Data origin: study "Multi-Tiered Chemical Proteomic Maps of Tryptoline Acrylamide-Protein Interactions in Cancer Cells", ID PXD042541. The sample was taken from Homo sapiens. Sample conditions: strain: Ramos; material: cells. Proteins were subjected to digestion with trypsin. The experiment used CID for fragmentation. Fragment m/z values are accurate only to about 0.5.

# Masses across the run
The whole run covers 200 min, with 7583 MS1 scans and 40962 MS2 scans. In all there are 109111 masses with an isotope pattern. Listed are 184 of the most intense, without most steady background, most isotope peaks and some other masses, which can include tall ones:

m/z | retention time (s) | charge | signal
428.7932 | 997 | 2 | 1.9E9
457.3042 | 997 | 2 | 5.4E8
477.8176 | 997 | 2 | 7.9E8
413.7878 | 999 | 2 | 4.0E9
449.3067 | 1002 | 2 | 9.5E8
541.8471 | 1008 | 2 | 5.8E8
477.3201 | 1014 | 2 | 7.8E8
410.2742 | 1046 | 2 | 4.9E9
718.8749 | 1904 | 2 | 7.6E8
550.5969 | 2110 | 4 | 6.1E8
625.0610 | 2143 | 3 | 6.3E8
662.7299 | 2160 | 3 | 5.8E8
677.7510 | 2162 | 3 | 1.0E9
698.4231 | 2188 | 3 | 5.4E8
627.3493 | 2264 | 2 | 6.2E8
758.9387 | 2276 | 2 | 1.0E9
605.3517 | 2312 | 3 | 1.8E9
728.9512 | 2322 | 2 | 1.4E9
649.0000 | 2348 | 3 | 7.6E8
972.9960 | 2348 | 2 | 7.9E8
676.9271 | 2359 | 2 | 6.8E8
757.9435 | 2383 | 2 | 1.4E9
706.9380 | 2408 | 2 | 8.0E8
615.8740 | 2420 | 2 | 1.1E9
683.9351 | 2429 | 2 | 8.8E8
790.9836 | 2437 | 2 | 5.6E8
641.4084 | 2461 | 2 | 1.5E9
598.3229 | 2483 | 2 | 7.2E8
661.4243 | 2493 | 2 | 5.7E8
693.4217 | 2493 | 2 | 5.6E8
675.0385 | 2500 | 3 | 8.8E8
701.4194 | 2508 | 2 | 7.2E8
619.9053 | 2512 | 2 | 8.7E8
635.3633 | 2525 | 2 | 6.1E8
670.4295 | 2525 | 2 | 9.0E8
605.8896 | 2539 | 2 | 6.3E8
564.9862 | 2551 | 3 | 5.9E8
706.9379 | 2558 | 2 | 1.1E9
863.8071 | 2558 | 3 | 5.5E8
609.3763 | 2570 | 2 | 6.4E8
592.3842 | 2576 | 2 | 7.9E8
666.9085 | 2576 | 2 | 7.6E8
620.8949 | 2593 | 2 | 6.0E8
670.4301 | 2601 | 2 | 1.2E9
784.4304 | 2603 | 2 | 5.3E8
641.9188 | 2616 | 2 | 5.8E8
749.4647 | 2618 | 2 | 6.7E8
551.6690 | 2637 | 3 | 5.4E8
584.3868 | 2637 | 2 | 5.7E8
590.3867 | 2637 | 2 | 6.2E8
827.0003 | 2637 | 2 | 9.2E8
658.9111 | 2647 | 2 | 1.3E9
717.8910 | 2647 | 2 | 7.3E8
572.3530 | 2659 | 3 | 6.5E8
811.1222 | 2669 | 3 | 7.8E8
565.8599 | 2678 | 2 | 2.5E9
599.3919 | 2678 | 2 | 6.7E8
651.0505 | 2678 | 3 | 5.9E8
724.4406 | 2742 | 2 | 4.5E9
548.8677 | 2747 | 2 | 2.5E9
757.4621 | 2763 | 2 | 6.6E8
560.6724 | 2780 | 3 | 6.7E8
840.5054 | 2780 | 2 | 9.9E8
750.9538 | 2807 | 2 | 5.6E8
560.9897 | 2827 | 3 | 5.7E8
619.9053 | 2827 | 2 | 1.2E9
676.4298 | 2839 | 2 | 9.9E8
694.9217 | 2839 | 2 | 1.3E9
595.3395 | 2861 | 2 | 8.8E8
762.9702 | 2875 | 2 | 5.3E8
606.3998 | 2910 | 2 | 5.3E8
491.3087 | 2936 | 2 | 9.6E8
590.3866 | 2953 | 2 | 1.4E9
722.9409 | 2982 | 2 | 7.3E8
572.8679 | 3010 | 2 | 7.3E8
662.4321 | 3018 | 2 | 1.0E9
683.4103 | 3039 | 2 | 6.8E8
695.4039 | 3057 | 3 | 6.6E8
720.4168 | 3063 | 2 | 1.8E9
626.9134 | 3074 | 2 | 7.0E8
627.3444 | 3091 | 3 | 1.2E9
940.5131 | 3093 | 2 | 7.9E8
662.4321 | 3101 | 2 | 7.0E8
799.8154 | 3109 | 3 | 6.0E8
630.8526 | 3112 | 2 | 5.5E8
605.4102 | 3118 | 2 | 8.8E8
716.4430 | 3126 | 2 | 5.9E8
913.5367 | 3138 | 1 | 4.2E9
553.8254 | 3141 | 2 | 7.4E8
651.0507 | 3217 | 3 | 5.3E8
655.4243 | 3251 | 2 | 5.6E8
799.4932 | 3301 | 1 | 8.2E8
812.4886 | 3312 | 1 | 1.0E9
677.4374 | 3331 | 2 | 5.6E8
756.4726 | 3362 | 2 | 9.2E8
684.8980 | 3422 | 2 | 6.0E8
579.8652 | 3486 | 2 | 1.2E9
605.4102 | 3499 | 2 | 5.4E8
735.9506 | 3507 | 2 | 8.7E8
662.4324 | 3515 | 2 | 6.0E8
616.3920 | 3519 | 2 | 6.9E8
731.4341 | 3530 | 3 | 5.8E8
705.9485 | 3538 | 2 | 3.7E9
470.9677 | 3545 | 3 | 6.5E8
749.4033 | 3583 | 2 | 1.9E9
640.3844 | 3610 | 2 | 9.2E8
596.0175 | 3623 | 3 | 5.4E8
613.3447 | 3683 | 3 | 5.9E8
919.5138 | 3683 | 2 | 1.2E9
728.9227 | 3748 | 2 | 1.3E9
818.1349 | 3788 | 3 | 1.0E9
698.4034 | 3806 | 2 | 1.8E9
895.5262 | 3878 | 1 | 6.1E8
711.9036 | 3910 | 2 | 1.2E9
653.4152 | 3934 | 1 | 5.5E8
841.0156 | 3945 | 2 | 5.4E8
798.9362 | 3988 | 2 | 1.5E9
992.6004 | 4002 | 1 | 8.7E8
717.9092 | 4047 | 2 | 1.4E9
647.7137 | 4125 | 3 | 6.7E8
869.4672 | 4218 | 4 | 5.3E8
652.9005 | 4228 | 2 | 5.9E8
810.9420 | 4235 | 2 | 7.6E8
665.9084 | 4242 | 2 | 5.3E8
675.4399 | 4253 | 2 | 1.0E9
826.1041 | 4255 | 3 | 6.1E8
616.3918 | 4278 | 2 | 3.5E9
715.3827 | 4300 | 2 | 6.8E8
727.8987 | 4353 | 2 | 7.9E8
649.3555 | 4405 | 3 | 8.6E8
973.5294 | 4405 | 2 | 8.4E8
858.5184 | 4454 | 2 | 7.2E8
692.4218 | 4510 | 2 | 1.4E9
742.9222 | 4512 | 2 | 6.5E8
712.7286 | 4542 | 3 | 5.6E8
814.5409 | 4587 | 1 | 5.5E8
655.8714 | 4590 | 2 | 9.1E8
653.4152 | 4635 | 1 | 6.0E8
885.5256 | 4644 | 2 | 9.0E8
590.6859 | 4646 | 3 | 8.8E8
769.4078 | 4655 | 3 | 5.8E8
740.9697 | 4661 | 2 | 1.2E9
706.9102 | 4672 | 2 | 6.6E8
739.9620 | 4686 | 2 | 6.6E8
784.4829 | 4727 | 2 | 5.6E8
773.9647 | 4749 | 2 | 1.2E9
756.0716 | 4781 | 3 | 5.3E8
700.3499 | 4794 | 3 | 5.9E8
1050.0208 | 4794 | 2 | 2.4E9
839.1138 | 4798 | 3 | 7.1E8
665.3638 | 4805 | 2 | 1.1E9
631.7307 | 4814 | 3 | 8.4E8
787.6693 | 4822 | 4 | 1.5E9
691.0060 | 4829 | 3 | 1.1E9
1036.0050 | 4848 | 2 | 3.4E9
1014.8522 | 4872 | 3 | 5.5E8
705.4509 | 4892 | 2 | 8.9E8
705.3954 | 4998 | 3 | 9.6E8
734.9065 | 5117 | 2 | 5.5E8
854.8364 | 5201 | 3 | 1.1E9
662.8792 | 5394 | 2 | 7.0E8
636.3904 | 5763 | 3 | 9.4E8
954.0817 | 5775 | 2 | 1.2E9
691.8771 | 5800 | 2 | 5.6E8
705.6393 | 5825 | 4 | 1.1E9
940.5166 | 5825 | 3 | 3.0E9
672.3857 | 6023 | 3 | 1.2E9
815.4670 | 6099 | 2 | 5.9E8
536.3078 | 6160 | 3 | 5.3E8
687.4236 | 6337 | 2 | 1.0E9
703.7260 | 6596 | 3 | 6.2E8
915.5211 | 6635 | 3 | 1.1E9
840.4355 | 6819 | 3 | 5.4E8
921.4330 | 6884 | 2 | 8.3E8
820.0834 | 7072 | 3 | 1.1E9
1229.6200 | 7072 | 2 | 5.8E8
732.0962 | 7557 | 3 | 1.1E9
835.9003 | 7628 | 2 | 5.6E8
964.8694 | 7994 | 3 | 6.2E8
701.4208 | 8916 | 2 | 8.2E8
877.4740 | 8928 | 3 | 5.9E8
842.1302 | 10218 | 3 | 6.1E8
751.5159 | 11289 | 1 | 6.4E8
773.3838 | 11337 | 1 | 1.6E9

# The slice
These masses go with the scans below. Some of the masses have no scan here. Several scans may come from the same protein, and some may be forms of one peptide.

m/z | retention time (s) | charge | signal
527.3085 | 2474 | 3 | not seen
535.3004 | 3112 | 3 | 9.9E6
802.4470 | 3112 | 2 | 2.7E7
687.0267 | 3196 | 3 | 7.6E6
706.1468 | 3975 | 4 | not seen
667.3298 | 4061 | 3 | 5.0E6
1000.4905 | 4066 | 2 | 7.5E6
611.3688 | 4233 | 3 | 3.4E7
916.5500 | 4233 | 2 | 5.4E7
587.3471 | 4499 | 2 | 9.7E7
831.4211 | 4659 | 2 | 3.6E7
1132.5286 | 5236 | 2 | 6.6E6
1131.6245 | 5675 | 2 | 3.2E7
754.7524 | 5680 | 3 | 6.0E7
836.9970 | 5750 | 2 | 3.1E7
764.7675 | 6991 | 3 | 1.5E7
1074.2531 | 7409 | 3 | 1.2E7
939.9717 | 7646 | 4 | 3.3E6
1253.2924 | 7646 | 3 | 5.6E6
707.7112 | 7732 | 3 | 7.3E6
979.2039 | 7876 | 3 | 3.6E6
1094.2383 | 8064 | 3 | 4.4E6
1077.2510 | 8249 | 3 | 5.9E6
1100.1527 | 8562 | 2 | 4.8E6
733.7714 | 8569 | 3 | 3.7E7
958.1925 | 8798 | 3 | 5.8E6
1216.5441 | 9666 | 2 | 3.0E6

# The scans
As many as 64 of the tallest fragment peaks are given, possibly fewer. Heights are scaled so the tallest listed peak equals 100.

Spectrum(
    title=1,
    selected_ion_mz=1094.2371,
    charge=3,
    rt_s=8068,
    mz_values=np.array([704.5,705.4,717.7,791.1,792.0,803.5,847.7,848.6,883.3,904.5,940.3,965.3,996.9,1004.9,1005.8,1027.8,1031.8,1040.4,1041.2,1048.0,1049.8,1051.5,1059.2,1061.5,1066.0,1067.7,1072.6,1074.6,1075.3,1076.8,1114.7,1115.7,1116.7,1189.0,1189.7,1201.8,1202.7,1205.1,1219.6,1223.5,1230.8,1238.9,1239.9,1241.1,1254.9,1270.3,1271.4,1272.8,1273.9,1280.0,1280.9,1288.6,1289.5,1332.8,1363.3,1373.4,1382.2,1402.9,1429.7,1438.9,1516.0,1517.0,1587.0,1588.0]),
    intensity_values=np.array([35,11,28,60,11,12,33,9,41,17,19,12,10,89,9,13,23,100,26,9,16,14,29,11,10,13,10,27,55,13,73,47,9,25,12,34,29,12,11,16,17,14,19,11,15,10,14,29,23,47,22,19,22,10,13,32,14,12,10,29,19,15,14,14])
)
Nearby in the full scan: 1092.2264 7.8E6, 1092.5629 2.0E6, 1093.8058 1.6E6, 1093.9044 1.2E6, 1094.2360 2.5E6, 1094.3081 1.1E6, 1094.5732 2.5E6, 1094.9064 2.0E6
Annotation:
  704.5 y6
  803.5 y7 +V
  904.5 y8 +T
  1114.7 y10 +PL
  1201.8 y11 +S
  1272.8 y12 +A
  1516.0 y14 +NE
  1587.0 y15 +A
  883.3 b13++
  1004.9 b15++ +NE
  1040.4 b16++ +A
  1239.9 b20++
  1289.5 b21++ +V
  1332.8 b22++ +S
  1438.9 b24++ +VI
  1031.8 b16-H2O++
  1075.3 b17-H2O++
  1373.4 b23-H2O++
  705.4 y6 13C
  1115.7 y10 13C
  1202.7 y11 13C
  1273.9 y12 13C
  1517.0 y14 13C
  1588.0 y15 13C
Putative peptide: [TMTpro]-LHLQ[Deamidated]STDYGNFLANEASPLTVSVIDDR (tentative) or [TMTpro]-LHLQSTDYGN[Deamidated]FLANEASPLTVSVIDDR (doubtful) or [TMTpro]-LHLQSTDYGNFLAN[Deamidated]EASPLTVSVIDDR (doubtful)
Protein: V-type proton ATPase subunit d 1 (ATP6V0D1, P61421)

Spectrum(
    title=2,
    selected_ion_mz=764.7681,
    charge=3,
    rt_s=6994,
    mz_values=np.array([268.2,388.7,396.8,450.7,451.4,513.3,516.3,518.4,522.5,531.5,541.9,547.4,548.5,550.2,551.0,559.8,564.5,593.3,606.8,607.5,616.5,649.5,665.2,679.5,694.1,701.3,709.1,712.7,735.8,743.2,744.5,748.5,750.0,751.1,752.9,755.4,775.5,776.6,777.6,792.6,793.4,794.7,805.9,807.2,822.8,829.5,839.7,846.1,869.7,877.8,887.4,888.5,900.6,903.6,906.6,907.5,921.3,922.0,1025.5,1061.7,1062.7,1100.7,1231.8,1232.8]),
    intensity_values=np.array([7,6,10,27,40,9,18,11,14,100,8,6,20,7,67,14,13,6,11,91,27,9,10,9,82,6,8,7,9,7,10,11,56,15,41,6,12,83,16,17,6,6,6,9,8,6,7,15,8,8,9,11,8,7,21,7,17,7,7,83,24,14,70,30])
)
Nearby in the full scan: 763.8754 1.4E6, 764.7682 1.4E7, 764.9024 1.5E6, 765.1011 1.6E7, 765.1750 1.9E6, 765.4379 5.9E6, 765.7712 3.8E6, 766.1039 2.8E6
Annotation:
  451.4 y1 +K[TMTpro]
  564.5 y2 +I
  679.5 y3 +D
  776.6 y4 +P
  877.8 y5 +T
  1061.7 y7 +PS
  531.5 y7++
  518.4 b3 +[TMTpro]-AAA
  900.6 b7
  516.3 b8++ +M
  559.8 b9++ +S
  1231.8 b10 +L
  616.5 b10++
  665.2 b11++ +P
  1100.7 b9-H2O
  551.0 b9-H2O++
  607.5 b10-H2O++
  750.0 b13-H2O++
  777.6 y4 13C
  1062.7 y7 13C
  1232.8 b10 13C
Putative peptide: [TMTpro]-AAAGPLDMSLPSTPDIK[TMTpro] (confident)
Protein: Cyclic AMP-dependent transcription factor ATF-7 (ATF7, P17544)

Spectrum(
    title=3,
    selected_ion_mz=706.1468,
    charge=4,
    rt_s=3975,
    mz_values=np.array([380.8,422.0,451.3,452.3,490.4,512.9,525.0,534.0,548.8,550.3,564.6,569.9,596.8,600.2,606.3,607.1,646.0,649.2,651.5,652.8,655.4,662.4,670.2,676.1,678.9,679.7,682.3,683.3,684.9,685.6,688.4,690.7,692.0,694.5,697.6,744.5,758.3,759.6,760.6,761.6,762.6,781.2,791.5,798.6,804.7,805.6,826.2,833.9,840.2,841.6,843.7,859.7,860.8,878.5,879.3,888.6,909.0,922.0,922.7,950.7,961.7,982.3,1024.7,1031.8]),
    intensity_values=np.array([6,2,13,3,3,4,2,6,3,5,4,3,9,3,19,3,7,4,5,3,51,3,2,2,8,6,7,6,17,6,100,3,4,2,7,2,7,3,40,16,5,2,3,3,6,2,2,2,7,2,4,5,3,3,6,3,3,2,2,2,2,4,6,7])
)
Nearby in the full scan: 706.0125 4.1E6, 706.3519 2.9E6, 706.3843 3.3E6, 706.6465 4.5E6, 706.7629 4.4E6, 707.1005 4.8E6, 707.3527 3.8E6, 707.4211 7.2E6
Annotation:
  451.3 y1 +K[TMTpro]
  550.3 y2 +V
  760.6 y4 +PL
  859.7 y5 +V
  606.3 b14+++
  655.4 b15+++ +F
  688.4 b16+++ +V
  452.3 y1 13C
  761.6 y4 13C
Putative peptide: [TMTpro]-AISHEHSPSDLEAHFVPLVK[TMTpro] (confident)
Protein: Serine/threonine-protein phosphatase 2A 65 kDa regulatory subunit A alpha isoform (PPP2R1A, P30153)

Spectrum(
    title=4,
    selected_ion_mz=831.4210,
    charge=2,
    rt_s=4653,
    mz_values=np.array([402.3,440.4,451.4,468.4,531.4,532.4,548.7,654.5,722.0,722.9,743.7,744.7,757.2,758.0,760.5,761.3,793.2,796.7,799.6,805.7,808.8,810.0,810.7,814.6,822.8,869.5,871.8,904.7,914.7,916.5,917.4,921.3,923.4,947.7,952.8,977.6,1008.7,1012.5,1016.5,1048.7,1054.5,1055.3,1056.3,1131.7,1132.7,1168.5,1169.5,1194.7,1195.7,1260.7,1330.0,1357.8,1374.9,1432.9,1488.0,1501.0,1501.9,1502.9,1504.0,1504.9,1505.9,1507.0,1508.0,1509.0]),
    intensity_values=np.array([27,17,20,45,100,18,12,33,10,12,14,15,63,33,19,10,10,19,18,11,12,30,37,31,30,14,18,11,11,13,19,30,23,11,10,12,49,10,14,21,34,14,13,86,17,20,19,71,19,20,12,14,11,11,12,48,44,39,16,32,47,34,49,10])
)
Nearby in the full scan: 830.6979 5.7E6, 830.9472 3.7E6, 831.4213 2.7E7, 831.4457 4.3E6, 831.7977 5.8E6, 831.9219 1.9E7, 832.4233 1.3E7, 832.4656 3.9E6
Annotation:
  402.3 y3 +NIR
  531.4 y4 +E
  1008.7 y8
  1194.7 y9 +W
  468.4 b1 +[TMTpro]-Y
  654.5 b2 +W
  869.5 b4 +SQ
  1016.5 b5 +F
  1131.7 b6 +D
  1260.7 b7 +E
  1374.9 b8 +N
  1488.0 b9 +I
  1357.8 b8-NH3
  440.4 a1
  822.8 precursor-H2O++
  532.4 y4 13C
  1132.7 b6 13C
  1195.7 y9 13C
Putative peptide: [TMTpro]-YWSQFDENIR (confident)
Protein: E3 ubiquitin-protein ligase BRE1A (RNF20, Q5VTR2)

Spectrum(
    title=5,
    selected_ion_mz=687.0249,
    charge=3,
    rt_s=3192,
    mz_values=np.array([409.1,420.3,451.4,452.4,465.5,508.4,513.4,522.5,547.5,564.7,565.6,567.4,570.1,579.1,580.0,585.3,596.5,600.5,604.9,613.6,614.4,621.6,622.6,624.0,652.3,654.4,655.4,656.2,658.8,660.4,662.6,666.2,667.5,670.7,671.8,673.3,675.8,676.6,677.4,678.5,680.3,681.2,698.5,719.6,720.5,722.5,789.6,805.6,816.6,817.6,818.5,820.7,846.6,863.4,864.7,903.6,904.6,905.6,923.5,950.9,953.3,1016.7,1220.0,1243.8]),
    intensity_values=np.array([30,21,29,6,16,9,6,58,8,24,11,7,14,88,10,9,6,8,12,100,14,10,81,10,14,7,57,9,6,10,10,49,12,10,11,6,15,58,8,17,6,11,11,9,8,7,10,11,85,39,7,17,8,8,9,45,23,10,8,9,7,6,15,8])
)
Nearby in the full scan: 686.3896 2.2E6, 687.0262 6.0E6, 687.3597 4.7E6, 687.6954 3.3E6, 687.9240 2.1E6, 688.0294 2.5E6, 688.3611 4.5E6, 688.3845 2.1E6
Annotation:
  719.6 y6
  816.6 y7 +P
  409.1 y7++
  903.6 y8 +S
  1016.7 y9 +L
  820.7 y15++
  547.5 y15+++
  420.3 b1 +[TMTpro]-D
  465.5 b6++
  522.5 b7++ +N
  579.1 b8++ +L
  1243.8 b9 +S
  570.1 b8-H2O++
  613.6 b9-H2O++
  622.6 y5 or b9++
  681.2 precursor-H2O+++
  817.6 y7 13C
  904.6 y8 13C
Putative peptide: [TMTpro]-DLGSHDNLSPPFVNSR (confident)
Protein: Transcription factor 4 (TCF4, P15884)

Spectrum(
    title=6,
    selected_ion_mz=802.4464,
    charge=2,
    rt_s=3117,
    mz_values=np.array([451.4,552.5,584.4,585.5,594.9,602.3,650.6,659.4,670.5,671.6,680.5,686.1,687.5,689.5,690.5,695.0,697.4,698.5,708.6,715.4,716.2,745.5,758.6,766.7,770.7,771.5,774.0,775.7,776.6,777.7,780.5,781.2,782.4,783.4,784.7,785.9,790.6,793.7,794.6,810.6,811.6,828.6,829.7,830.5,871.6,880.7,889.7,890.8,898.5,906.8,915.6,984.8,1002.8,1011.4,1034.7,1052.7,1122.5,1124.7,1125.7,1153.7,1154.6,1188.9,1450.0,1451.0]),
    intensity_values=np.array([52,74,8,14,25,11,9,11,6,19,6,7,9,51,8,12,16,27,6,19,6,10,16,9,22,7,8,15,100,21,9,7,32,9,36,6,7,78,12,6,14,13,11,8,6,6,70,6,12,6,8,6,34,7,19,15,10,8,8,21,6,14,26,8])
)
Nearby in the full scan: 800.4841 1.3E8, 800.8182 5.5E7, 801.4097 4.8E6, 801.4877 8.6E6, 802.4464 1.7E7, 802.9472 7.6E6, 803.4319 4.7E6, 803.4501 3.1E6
Annotation:
  451.4 y1 +K[TMTpro]
  552.5 y2 +T
  689.5 y3 +H
  776.6 y4 +S
  889.7 y5 +L
  1002.8 y6 +L
  1188.9 y7 +W
  594.9 y7++
  659.4 y8++ +E
  695.0 y9++ +A
  745.5 y10++ +T
  602.3 b5
  715.4 b6 +L
  828.6 b7 +L
  915.6 b8 +S
  1052.7 b9 +H
  1153.7 b10 +T
  671.6 y3-H2O
  758.6 y4-H2O
  871.6 y5-H2O
  984.8 y6-H2O
  650.6 y8-H2O++
  686.1 y9-H2O++
  584.4 b5-H2O
  697.4 b6-H2O
  698.5 b6-NH3
  810.6 b7-H2O
  811.6 b7-NH3
  898.5 b8-NH3
  1034.7 b9-H2O
  687.5 a6
  793.7 precursor-H2O++
  690.5 y3 13C
  777.7 y4 13C
  890.8 y5 13C
  1154.6 b10 13C
Putative peptide: NTAEWLLSHTK[TMTpro] (confident)
Protein: Purine nucleoside phosphorylase (PNP, P00491)

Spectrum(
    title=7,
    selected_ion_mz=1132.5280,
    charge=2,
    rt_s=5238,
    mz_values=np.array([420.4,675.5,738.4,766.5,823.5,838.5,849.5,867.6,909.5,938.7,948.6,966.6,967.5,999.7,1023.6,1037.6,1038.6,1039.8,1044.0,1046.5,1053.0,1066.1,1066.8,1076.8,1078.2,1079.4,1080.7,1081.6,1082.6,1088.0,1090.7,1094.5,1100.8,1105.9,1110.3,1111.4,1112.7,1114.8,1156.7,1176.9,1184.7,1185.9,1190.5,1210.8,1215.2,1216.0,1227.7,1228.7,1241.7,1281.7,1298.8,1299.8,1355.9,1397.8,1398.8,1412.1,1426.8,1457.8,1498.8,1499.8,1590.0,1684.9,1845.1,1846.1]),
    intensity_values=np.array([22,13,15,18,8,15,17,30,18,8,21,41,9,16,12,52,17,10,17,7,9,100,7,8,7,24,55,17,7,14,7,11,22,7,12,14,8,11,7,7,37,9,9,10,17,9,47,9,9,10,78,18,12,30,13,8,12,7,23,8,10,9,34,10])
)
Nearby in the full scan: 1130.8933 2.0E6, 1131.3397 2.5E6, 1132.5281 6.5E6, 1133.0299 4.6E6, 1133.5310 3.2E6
Annotation:
  675.5 y5
  838.5 y6 +Y
  909.5 y7 +A
  1023.6 y8 +N
  1080.7 y9 +G
  1227.7 y10 +F
  1298.8 y11 +A
  1397.8 y12 +V
  1498.8 y13 +T
  1684.9 y14 +W
  1845.1 y15 +C[Carbamidomethyl]
  420.4 b1 +[TMTpro]-D
  766.5 b3 +C[Carbamidomethyl]W
  867.6 b4 +T
  966.6 b5 +V
  1037.6 b6 +A
  1184.7 b7 +F
  1241.7 b8 +G
  1355.9 b9 +N
  1426.8 b10 +A
  1590.0 b11 +Y
  1281.7 y11-NH3
  849.5 b4-H2O
  948.6 b5-H2O
  738.4 a3
  938.7 a5
  1156.7 a7
  967.5 b5 13C
  1038.6 b6 13C
  1081.6 y9 13C
  1228.7 y10 13C
  1299.8 y11 13C
  1398.8 y12 13C
  1499.8 y13 13C
  1846.1 y15 13C
Putative peptide: [TMTpro]-DC[Carbamidomethyl]WTVAFGNAYNQEER (confident)
Protein: Dynein axonemal assembly factor 10 (DNAAF10, Q96MX6)

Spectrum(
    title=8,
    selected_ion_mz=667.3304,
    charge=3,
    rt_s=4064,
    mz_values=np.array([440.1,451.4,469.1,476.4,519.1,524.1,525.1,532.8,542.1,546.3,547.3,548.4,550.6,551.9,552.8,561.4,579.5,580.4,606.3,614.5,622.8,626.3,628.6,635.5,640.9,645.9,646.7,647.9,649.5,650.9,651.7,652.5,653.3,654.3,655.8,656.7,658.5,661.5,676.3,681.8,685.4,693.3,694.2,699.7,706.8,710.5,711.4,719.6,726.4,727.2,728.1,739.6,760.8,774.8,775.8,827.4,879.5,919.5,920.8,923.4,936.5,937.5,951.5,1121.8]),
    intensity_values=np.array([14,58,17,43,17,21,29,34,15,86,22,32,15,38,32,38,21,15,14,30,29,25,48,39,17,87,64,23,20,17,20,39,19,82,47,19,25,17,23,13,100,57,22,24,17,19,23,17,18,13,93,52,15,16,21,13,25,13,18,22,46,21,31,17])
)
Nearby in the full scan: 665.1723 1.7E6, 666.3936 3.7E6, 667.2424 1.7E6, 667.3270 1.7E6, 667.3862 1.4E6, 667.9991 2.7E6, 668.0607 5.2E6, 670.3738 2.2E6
Annotation:
  546.3 y4
  693.3 y5 +F
  879.5 y6 +W
  936.5 y7 +G
  469.1 y7++
  951.5 b6
  532.8 b7++ +I
  1121.8 b8 +G
  561.4 b8++
  654.3 b9++ +W
  728.1 b10++ +F
  579.5 a3
  661.5 precursor-H2O+++
  547.3 y4 13C
  694.2 y5 13C
  937.5 y7 13C
Putative peptide: [TMTpro]-NTSTNEIGWFPC[Carbamidomethyl]NR (fairly confident)
Protein: Proto-oncogene vav (VAV1, P15498)

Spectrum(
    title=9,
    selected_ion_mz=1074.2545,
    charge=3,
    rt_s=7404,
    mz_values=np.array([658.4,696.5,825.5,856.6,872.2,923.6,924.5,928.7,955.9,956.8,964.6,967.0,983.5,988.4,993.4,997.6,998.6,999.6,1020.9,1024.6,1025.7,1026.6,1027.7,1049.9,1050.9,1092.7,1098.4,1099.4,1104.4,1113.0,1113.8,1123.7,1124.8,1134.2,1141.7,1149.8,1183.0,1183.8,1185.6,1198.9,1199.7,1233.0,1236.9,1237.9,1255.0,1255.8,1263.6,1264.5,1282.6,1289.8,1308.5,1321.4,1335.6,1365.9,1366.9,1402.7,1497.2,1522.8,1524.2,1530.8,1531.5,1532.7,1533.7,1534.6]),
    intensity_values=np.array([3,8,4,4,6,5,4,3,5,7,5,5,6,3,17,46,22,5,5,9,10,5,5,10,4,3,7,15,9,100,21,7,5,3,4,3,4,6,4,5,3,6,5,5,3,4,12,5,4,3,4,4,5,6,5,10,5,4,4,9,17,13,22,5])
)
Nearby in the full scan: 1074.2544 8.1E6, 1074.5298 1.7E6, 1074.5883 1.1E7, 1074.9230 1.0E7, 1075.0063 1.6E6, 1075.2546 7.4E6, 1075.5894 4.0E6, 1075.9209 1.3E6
Annotation:
  923.6 y8
  1024.6 y9 +T
  1123.7 y10 +V
  1236.9 y11 +L
  1365.9 y12 +E
  1113.0 y17++
  1198.9 y19++ +GD
  1263.6 y20++ +E
  1402.7 y22++ +YD
  696.5 b3 +[TMTpro]-LYD
  825.5 b4 +E
  997.6 b6 +GD
  928.7 b11++
  993.4 b12++ +E
  1049.9 b13++ +L
  1099.4 b14++ +V
  1149.8 b15++ +T
  924.5 y8 13C
  998.6 b6 13C
  1124.8 y10 13C
  1237.9 y11 13C
  1366.9 y12 13C
Putative peptide: [TMTpro]-LYDEGDPSEK[TMTpro]LELVTGTNVYITR (confident)
Protein: Nucleus accumbens-associated protein 1 (NACC1, Q96RE7)

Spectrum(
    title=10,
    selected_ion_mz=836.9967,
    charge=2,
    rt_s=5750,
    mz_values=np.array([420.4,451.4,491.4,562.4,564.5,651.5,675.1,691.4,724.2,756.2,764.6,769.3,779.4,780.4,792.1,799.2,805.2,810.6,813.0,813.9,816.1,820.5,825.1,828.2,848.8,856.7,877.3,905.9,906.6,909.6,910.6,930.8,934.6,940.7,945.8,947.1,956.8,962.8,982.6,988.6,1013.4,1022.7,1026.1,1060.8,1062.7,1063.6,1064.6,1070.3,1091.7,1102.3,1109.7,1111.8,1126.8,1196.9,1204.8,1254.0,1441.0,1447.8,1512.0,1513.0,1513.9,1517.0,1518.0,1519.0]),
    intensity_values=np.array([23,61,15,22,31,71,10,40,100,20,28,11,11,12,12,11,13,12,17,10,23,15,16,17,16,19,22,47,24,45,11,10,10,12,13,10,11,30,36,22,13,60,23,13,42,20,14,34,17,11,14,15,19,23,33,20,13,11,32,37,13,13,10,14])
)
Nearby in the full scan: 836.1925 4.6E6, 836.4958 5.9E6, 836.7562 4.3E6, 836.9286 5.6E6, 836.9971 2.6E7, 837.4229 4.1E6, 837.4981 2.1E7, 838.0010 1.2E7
Annotation:
  451.4 y1 +K[TMTpro]
  564.5 y2 +I
  651.5 y3 +S
  764.6 y4 +I
  982.6 y6 +FA
  1111.8 y7 +E
  420.4 b1 +[TMTpro]-D
  491.4 b2 +A
  562.4 b3 +A
  691.4 b4 +E
  909.6 b6 +FA
  1022.7 b7 +I
  1109.7 b8 +S
  820.5 b5-H2O
  1091.7 b8-H2O
  1204.8 b9-H2O
  828.2 precursor-H2O++
  910.6 b6 13C
Putative peptide: [TMTpro]-DAAEFAISIK[TMTpro] (confident)
Protein: Proto-oncogene vav (VAV1, P15498)

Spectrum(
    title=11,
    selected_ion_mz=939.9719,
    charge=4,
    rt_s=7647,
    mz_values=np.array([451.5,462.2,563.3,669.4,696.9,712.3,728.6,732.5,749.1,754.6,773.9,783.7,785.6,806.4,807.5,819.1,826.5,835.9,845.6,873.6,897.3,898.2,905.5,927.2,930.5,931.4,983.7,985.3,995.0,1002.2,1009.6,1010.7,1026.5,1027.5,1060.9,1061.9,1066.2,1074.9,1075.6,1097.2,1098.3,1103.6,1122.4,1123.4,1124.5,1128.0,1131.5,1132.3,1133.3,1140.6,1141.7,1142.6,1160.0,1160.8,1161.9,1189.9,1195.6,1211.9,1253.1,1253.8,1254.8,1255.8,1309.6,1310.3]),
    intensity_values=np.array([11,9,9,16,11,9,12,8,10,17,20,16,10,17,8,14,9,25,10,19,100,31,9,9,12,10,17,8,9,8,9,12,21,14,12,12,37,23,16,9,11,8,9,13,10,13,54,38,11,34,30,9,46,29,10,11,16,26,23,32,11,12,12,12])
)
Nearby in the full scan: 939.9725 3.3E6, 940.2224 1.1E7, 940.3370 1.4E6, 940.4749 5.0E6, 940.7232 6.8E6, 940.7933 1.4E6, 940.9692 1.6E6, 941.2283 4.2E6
Annotation:
  462.2 y4
  563.3 y5 +T
  806.4 y7 +NE
  1026.5 y9 +GY
  1140.6 y10 +N
  749.1 y13++ +GWL
  732.5 b5
  845.6 b6 +L
  897.3 b15++
  1074.9 b18++ +PEE
  1131.5 b19++ +I
  1160.0 b20++ +G
  1253.1 b21++ +W
  1309.6 b22++ +L
  1253.8 y11 or y22++
  807.5 y7 13C
  1027.5 y9 13C
  1141.7 y10 13C
Putative peptide: [TMTpro]-GSLVALGFSDGQEARPEEIGWLNGYNETTGER (confident)
Protein: Phosphatidylinositol 3-kinase regulatory subunit alpha (PIK3R1, P27986)

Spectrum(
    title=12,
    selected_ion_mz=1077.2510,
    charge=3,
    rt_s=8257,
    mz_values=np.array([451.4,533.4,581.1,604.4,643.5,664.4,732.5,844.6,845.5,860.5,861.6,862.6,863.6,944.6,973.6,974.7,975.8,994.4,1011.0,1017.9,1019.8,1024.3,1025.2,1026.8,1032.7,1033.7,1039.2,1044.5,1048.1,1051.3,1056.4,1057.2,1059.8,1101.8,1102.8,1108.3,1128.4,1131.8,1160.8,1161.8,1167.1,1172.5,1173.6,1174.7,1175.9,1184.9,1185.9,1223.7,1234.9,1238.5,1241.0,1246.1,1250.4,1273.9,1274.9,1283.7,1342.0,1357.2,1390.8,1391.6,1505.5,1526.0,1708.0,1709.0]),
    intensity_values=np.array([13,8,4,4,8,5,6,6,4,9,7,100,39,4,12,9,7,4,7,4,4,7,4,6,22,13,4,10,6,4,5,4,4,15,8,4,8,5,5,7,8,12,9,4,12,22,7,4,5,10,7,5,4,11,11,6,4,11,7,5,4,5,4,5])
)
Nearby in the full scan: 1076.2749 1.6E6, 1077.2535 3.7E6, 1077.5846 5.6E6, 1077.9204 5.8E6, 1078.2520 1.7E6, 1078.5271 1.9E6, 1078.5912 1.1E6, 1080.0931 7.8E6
Annotation:
  451.4 y1 +K[TMTpro]
  664.4 y3 +NV
  862.6 y5 +PT
  1032.7 y7 +GL
  1160.8 y8 +Q
  581.1 y8++
  1273.9 y9 +I
  604.4 b3 +[TMTpro]-DIA
  732.5 b4 +Q
  860.5 b5 +Q
  973.6 b6 +L
  1101.8 b7 +Q
  1128.4 b19++
  1184.9 b20++ +L
  1283.7 b22++ +PT
  1708.0 b13-H2O
  1175.9 b20-H2O++
  1274.9 b22-H2O++
  974.7 b6 13C
  1033.7 y7 13C
  1102.8 b7 13C
Putative peptide: [TMTpro]-DIAQQLQATC[Trioxidation]TSLGSSIQGLPTNVK[TMTpro] (leaning)
Protein: Perilipin-3 (PLIN3, O60664), if the peptide is right

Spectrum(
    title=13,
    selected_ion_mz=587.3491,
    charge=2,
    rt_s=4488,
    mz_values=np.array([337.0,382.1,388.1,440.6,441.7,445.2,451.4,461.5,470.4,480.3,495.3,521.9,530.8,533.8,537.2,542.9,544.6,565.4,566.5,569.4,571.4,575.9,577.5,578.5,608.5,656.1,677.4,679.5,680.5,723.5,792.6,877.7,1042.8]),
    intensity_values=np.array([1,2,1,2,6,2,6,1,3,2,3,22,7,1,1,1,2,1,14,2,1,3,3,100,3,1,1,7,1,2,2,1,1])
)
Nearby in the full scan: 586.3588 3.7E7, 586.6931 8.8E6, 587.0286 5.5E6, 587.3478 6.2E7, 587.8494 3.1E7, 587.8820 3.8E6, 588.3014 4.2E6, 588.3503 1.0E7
Annotation:
  451.4 y1 +K[TMTpro]
  566.5 y2 +D
  679.5 y3 +L
  792.6 y4 +L
  470.4 y5++ +F
  382.1 b3 +YAF
  495.3 b4 +L
  608.5 b5 +L
  723.5 b6 +D
  578.5 precursor-H2O++
  680.5 y3 13C
Putative peptide: YAFLLDK[TMTpro] (confident)
Protein: Proto-oncogene vav (VAV1, P15498)

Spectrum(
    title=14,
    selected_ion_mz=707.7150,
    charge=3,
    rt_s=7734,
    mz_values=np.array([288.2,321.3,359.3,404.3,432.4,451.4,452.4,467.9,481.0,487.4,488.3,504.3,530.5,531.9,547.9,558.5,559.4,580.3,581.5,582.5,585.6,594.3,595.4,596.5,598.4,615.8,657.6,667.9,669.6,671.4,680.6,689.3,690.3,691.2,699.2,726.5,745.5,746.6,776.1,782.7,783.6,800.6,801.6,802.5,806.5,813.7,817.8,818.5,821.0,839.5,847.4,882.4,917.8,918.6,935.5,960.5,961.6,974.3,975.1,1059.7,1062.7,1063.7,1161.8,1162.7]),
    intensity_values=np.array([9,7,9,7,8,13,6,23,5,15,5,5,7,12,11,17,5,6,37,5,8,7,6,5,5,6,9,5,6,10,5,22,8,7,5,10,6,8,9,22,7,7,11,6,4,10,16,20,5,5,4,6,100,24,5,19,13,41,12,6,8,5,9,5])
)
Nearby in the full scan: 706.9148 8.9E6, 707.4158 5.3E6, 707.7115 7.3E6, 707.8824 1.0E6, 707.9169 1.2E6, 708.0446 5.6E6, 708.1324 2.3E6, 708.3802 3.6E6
Annotation:
  288.2 y2 +LR
  359.3 y3 +A
  487.4 y4 +Q
  558.5 y5 +A
  671.4 y6 +L
  960.5 y8 +C[Carbamidomethyl]E
  481.0 y8++
  1059.7 y9 +V
  530.5 y9++
  594.3 y10++ +Q
  404.3 b1 +[TMTpro]-V
  806.5 b4 +TWD
  432.4 b5++ +G
  467.9 b6++ +A
  1062.7 b7 +Q
  531.9 b7++
  1161.8 b8 +V
  581.5 b8++
  782.7 b11++ +C[Carbamidomethyl]EL
  817.8 b12++ +A
  917.8 b14++ +QA
  974.3 b15++ +L
  488.3 y4 13C
  559.4 y5 13C
  961.6 y8 13C
  1063.7 b7 13C
  1162.7 b8 13C
Putative peptide: [TMTpro]-VTWDGAQVC[Carbamidomethyl]ELAQALR (confident)
Protein: Proto-oncogene vav (VAV1, P15498)

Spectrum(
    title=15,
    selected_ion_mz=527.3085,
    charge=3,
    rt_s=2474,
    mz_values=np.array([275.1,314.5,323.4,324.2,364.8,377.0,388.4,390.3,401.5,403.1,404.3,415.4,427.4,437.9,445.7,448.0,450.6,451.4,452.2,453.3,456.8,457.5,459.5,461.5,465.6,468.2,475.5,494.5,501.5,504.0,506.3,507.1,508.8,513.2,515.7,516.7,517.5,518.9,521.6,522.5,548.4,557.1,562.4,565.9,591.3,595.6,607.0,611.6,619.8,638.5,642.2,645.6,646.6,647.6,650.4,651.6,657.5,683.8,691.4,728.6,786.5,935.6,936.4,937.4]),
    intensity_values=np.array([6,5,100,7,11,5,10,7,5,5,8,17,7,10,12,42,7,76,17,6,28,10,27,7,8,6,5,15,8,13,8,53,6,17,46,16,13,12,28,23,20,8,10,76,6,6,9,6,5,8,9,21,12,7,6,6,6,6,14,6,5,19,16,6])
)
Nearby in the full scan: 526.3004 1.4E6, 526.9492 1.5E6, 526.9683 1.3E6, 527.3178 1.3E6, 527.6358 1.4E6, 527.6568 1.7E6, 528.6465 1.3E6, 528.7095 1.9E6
Annotation:
  451.4 y1 +K[TMTpro]
  548.4 y2 +P
  645.6 y3 +P
  323.4 y3++
  935.6 b6
  459.5 b6-H2O++
  452.2 y1 13C
Putative peptide: [TMTpro]-SEPVSMPPK[TMTpro] (fairly confident)
Protein: Proto-oncogene vav (VAV1, P15498)

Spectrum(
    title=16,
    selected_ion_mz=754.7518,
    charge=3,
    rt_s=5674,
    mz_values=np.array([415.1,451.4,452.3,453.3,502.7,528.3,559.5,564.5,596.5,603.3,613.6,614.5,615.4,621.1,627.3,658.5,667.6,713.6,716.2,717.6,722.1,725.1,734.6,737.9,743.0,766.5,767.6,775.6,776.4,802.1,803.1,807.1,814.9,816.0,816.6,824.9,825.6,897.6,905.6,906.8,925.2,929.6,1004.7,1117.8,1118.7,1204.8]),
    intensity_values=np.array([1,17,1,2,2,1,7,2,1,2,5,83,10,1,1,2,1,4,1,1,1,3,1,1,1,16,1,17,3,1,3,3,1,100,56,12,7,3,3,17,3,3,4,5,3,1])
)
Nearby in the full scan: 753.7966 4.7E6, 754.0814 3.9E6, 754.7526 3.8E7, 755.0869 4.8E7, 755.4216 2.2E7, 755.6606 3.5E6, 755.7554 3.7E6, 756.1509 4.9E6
Annotation:
  451.4 y1 +K[TMTpro]
  614.5 y2 +Y
  713.6 y3 +V
  929.6 y5 +DT
  905.6 b6
  1004.7 b7 +V
  1117.8 b8 +I
  559.5 b8++
  725.1 b11++ +SED
  775.6 b12++ +T
  824.9 b13++ +V
  906.8 b14++ +Y
  658.5 b10-H2O++
  766.5 b12-H2O++
  816.0 b13-H2O++
  897.6 b14-H2O++
  452.3 y1 13C
  615.4 y2 13C
  1118.7 b8 13C
Putative peptide: [TMTpro]-ANLNGMVISEDTVYK[TMTpro] (confident)
Protein: WD repeat-containing protein 76 (WDR76, Q9H967)

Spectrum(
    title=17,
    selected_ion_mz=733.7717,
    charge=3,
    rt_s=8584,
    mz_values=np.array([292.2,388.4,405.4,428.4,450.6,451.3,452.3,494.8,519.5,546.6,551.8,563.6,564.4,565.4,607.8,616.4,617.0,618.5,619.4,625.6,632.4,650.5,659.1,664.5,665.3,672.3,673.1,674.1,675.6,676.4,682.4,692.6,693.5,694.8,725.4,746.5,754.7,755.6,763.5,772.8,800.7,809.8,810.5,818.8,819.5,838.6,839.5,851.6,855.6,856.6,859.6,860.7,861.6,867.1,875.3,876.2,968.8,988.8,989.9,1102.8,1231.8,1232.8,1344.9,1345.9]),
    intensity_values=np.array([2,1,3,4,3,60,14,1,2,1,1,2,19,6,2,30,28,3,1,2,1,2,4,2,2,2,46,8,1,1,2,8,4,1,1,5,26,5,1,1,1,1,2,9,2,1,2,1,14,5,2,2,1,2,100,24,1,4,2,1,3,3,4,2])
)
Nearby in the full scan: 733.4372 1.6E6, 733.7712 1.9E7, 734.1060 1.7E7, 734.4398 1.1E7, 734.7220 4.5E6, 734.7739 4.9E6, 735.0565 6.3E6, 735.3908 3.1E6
Annotation:
  451.3 y1 +K[TMTpro]
  564.4 y2 +I
  692.6 y3 +Q
  855.6 y4 +Y
  428.4 y4++
  618.5 b3 +[TMTpro]-TIV
  746.5 b4 +Q
  988.8 b6 +LE
  1102.8 b7 +N
  1231.8 b8 +E
  616.4 b8++
  1344.9 b9 +I
  673.1 b9++
  754.7 b10++ +Y
  818.8 b11++ +Q
  875.3 b12++ +I
  452.3 y1 13C
  565.4 y2 13C
  619.4 b3 13C
  693.5 y3 13C
  856.6 y4 13C
  989.9 b6 13C
  1232.8 b8 13C
  1345.9 b9 13C
Putative peptide: [TMTpro]-TIVQLENEIYQIK[TMTpro] (confident)
Protein: Pre-mRNA-splicing factor SPF27 (BCAS2, O75934)

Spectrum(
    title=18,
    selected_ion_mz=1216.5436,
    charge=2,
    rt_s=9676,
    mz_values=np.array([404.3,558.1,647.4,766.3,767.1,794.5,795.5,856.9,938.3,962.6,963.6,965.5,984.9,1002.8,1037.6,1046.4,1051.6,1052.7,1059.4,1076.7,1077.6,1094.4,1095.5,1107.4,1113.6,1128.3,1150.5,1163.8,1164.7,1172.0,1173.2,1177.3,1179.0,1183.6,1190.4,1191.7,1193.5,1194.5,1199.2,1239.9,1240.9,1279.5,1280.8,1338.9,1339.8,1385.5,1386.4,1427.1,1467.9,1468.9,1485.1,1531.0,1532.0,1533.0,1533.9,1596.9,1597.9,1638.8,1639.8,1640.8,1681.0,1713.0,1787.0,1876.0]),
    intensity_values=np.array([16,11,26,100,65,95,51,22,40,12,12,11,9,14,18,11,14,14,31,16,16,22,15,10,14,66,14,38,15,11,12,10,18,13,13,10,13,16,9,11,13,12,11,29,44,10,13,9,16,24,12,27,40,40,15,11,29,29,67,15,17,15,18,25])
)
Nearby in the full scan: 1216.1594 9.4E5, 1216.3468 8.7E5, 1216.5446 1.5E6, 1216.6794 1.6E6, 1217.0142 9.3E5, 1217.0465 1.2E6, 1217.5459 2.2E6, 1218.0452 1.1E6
Annotation:
  558.1 y4
  965.5 y7 +EDY
  1094.4 y8 +E
  1193.5 y9 +V
  1638.8 y13
  404.3 b1 +[TMTpro]-V
  647.4 b3 +GW
  794.5 b4 +F
  962.6 b6 +PA
  1076.7 b7 +N
  1239.9 b8 +Y
  1338.9 b9 +V
  1467.9 b10 +E
  1596.9 b11 +E
  795.5 b4 13C
  1095.5 y8 13C
Putative peptide: [TMTpro]-VGWFPANYVEEDYSEYC[Carbamidomethyl] (confident)
Protein: Proto-oncogene vav (VAV1, P15498)

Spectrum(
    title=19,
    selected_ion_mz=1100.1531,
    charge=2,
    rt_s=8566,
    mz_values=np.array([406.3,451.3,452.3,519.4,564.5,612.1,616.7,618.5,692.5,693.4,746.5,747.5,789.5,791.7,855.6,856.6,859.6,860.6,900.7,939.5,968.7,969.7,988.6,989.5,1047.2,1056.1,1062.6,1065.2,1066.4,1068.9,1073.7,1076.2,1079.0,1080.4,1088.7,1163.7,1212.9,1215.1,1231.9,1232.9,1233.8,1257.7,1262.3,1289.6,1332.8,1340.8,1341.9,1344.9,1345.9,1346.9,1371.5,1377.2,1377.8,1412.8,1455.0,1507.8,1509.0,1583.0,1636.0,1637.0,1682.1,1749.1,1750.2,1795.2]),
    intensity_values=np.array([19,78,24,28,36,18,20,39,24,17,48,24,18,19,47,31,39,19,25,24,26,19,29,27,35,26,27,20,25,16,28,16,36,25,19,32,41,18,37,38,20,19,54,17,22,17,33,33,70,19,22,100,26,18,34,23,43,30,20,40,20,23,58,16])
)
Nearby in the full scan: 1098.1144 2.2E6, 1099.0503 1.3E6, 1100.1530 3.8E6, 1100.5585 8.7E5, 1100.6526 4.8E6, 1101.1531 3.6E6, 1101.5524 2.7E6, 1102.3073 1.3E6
The same neutral mass as scan 17, in a different charge state and at about the same time. Shared peaks include scan 17's b4, b6, b8, b9, y1, y2, y3 and y4.
Annotation:
  451.3 y1 +K[TMTpro]
  564.5 y2 +I
  692.5 y3 +Q
  855.6 y4 +Y
  968.7 y5 +I
  1340.8 y8 +ENE
  791.7 y10++ +QL
  406.3 b1 +[TMTpro]-T
  519.4 b2 +I
  618.5 b3 +V
  746.5 b4 +Q
  859.6 b5 +L
  988.6 b6 +E
  1231.9 b8 +NE
  1344.9 b9 +I
  1507.8 b10 +Y
  1636.0 b11 +Q
  1749.1 b12 +I
  452.3 y1 13C
  747.5 b4 13C
  856.6 y4 13C
  860.6 b5 13C
  969.7 y5 13C
Putative peptide: [TMTpro]-TIVQLENEIYQIK[TMTpro] (confident)
Protein: Pre-mRNA-splicing factor SPF27 (BCAS2, O75934)

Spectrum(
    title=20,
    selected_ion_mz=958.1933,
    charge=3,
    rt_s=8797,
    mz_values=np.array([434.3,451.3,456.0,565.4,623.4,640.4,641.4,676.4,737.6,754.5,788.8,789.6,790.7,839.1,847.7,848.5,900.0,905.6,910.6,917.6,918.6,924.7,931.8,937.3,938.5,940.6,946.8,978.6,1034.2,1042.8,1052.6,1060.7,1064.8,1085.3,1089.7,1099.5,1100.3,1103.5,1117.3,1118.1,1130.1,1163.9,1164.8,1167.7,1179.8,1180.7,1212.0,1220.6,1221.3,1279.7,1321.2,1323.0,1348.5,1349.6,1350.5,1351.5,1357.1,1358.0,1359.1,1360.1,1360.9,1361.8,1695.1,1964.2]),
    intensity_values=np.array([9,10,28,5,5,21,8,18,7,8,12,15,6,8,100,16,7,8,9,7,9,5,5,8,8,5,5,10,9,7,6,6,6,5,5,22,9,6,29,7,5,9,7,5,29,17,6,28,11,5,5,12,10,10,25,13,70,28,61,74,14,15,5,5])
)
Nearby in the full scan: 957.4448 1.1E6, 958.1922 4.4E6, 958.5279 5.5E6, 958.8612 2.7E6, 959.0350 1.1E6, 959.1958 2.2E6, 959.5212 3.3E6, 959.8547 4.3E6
Annotation:
  640.4 y6
  754.5 y7 +N
  910.6 y8 +R
  456.0 y8++
  847.7 y16++
  565.4 y16+++
  978.6 y18++ +FD
  1042.8 y19++ +Q
  1099.5 y20++ +L
  1163.9 y21++ +E
  1220.6 y22++ +L
  434.3 b1 +[TMTpro]-E
  676.4 b3 +LE
  789.6 b4 +L
  917.6 b5 +Q
  1064.8 b6 +F
  1179.8 b7 +D
  788.8 b11++
  924.7 b14++ +LAS
  1117.3 b17++ +DRN
  623.4 y6-NH3
  737.6 y7-NH3
  1279.7 y12-NH3
  641.4 y6 13C
  790.7 b4 13C
  1180.7 b7 13C
Putative peptide: [TMTpro]-ELELQFDLGNLLASDRNPPTGLR (confident)
Protein: Ribosome biogenesis regulatory protein homolog (RRS1, Q15050)

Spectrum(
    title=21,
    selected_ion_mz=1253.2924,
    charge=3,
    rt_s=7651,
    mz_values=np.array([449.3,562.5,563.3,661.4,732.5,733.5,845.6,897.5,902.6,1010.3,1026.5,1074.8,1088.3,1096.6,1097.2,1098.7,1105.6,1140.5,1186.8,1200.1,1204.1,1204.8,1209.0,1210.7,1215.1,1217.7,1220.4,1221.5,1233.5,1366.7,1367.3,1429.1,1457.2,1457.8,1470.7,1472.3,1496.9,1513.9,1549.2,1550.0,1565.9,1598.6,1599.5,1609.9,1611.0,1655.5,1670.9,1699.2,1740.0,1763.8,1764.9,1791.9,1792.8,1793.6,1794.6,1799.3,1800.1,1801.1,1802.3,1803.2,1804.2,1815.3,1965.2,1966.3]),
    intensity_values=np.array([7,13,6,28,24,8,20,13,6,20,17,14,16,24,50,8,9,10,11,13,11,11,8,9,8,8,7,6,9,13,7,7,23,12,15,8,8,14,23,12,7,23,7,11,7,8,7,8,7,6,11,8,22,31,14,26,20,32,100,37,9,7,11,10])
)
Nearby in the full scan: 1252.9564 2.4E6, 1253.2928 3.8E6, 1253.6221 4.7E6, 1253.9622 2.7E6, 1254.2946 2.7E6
Relative to scan 11, the neutral mass is about 1.00 Da heavier. Shared peaks include scan 11's b5, b6, b15++, y9 and y10.
Annotation:
  1026.5 y9
  1140.5 y10 +N
  1496.9 y13 +GWL
  1096.6 y19++
  1429.1 y25++
  1457.2 y26++ +G
  1513.9 y27++ +L
  1549.2 y28++ +A
  1655.5 y30++ +LV
  449.3 b2 +[TMTpro]-GS
  562.5 b3 +L
  661.4 b4 +V
  732.5 b5 +A
  845.6 b6 +L
  902.6 b7 +G
  897.5 b15++
  1366.7 b23++
  1792.8 b31++
  1598.6 b27++ or y29++
  1609.9 y14 or a14
  1699.2 y31++ or b29++
  733.5 b5 13C
Putative peptide: [TMTpro]-GSLVALGFSDGQ[Deamidated]EARPEEIGWLNGYNETTGER (leaning) or [TMTpro]-GSLVALGFSDGQEARPEEIGWLNGYNETTGER picked at isotope +1 (doubtful)
Protein: Phosphatidylinositol 3-kinase regulatory subunit alpha (PIK3R1, P27986)

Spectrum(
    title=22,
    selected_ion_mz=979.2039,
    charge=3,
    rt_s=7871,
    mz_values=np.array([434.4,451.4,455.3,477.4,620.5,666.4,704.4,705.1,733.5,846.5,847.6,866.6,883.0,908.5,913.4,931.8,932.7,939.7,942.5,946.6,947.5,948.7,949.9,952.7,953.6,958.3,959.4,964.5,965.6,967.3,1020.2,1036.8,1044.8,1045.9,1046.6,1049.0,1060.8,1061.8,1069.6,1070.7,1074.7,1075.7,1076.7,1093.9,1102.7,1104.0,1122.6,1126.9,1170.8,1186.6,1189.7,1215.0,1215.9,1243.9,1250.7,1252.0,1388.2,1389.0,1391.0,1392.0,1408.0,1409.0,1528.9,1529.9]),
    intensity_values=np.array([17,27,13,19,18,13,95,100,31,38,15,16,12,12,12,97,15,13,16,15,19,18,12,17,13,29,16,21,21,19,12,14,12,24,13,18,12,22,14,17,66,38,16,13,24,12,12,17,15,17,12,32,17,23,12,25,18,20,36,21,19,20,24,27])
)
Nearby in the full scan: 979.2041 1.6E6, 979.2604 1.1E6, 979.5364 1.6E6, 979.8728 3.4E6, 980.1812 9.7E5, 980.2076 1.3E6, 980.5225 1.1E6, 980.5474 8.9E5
Annotation:
  953.6 y5
  477.4 y5++
  1408.0 y9
  704.4 y9++
  883.0 y13++
  931.8 y14++ +P
  1045.9 y16++ +EV
  1252.0 y19++ +WLI
  434.4 b1 +[TMTpro]-E
  620.5 b2 +W
  733.5 b3 +L
  846.5 b4 +I
  1074.7 b6 +EV
  1528.9 b11
  1036.8 y16-H2O++
  847.6 b4 13C
  1075.7 b6 13C
  1409.0 y9 13C
  1529.9 b11 13C
Putative peptide: [TMTpro]-EWLIEVPGNADPLEDQFAK[TMTpro]R (fairly confident)
Protein: Ribosome biogenesis regulatory protein homolog (RRS1, Q15050)

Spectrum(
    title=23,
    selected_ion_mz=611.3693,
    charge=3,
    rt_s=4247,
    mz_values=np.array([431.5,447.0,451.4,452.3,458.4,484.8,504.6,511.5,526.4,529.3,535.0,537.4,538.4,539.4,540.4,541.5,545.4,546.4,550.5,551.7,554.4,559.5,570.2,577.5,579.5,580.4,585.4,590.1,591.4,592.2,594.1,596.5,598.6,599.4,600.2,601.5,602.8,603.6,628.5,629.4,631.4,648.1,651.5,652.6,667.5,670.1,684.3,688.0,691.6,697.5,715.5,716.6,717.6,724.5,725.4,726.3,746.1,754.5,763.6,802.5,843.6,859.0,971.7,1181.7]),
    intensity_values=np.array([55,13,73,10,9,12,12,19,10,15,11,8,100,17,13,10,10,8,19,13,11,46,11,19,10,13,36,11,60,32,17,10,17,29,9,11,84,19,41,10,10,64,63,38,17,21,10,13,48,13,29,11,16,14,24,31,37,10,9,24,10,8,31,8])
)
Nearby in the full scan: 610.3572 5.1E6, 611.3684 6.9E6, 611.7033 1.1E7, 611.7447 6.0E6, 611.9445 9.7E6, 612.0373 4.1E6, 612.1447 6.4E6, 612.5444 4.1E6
Annotation:
  451.4 y1 +K[TMTpro]
  538.4 y2 +S
  651.5 y3 +L
  431.5 y5++ +PI
  559.5 y8++ +GAQ
  602.8 y9++ +S
  688.0 y11++ +AV
  458.4 b5
  529.3 b6 +A
  628.5 b7 +V
  715.5 b8 +S
  843.6 b10 +GA
  971.7 b11 +Q
  535.0 b12++ +P
  1181.7 b13 +I
  591.4 b13++
  648.1 b14++ +L
  691.6 b15++ +S
  754.5 b9-H2O
  452.3 y1 13C
  539.4 y2 13C
  629.4 b7 13C
  716.6 b8 13C
Putative peptide: TLTAAAVSGAQPILSK[TMTpro] (confident)
Protein: Perilipin-3 (PLIN3, O60664)

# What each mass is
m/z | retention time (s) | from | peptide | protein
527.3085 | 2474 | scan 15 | [TMTpro]-SEPVSMPPK[TMTpro] | VAV1
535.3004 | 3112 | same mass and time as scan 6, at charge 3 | NTAEWLLSHTK[TMTpro] | PNP
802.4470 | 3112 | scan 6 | NTAEWLLSHTK[TMTpro] | PNP
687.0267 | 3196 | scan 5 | [TMTpro]-DLGSHDNLSPPFVNSR | TCF4
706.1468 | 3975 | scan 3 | [TMTpro]-AISHEHSPSDLEAHFVPLVK[TMTpro] | PPP2R1A
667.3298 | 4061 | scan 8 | [TMTpro]-NTSTNEIGWFPC[Carbamidomethyl]NR | VAV1
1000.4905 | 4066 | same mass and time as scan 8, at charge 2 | [TMTpro]-NTSTNEIGWFPC[Carbamidomethyl]NR | VAV1
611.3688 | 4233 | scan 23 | TLTAAAVSGAQPILSK[TMTpro] | PLIN3
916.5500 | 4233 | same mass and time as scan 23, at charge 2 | TLTAAAVSGAQPILSK[TMTpro] | PLIN3
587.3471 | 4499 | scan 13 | YAFLLDK[TMTpro] | VAV1
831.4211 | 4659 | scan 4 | [TMTpro]-YWSQFDENIR | RNF20
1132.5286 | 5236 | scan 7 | [TMTpro]-DC[Carbamidomethyl]WTVAFGNAYNQEER | DNAAF10
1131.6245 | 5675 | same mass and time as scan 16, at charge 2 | [TMTpro]-ANLNGMVISEDTVYK[TMTpro] | WDR76
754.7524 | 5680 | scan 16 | [TMTpro]-ANLNGMVISEDTVYK[TMTpro] | WDR76
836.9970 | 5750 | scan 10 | [TMTpro]-DAAEFAISIK[TMTpro] | VAV1
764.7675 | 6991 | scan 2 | [TMTpro]-AAAGPLDMSLPSTPDIK[TMTpro] | ATF7
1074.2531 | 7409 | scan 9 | [TMTpro]-LYDEGDPSEK[TMTpro]LELVTGTNVYITR | NACC1
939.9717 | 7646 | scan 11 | [TMTpro]-GSLVALGFSDGQEARPEEIGWLNGYNETTGER | PIK3R1
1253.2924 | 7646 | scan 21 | [TMTpro]-GSLVALGFSDGQ[Deamidated]EARPEEIGWLNGYNETTGER (uncertain) | PIK3R1
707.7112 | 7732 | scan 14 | [TMTpro]-VTWDGAQVC[Carbamidomethyl]ELAQALR | VAV1
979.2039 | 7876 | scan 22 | [TMTpro]-EWLIEVPGNADPLEDQFAK[TMTpro]R | RRS1
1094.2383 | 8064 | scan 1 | [TMTpro]-LHLQ[Deamidated]STDYGNFLANEASPLTVSVIDDR (site uncertain) | ATP6V0D1
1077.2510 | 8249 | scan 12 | [TMTpro]-DIAQQLQATC[Trioxidation]TSLGSSIQGLPTNVK[TMTpro] (uncertain) | PLIN3, if the peptide is right
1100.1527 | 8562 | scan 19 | [TMTpro]-TIVQLENEIYQIK[TMTpro] | BCAS2
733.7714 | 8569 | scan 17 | [TMTpro]-TIVQLENEIYQIK[TMTpro] | BCAS2
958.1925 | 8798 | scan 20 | [TMTpro]-ELELQFDLGNLLASDRNPPTGLR | RRS1
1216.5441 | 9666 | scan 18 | [TMTpro]-VGWFPANYVEEDYSEYC[Carbamidomethyl] | VAV1

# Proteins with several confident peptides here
- Scans 8, 10, 13, 14, 15 and 18: 6 peptides of Proto-oncogene vav (VAV1, P15498). These scans cover residues 23-38, 180-188, 423-429, 641-654, 701-710 and 829-845 of its 845 residues.
- Scans 20 and 22: 2 peptides of Ribosome biogenesis regulatory protein homolog (RRS1, Q15050). These scans cover residues 29-51 and 155-174 of its 365 residues.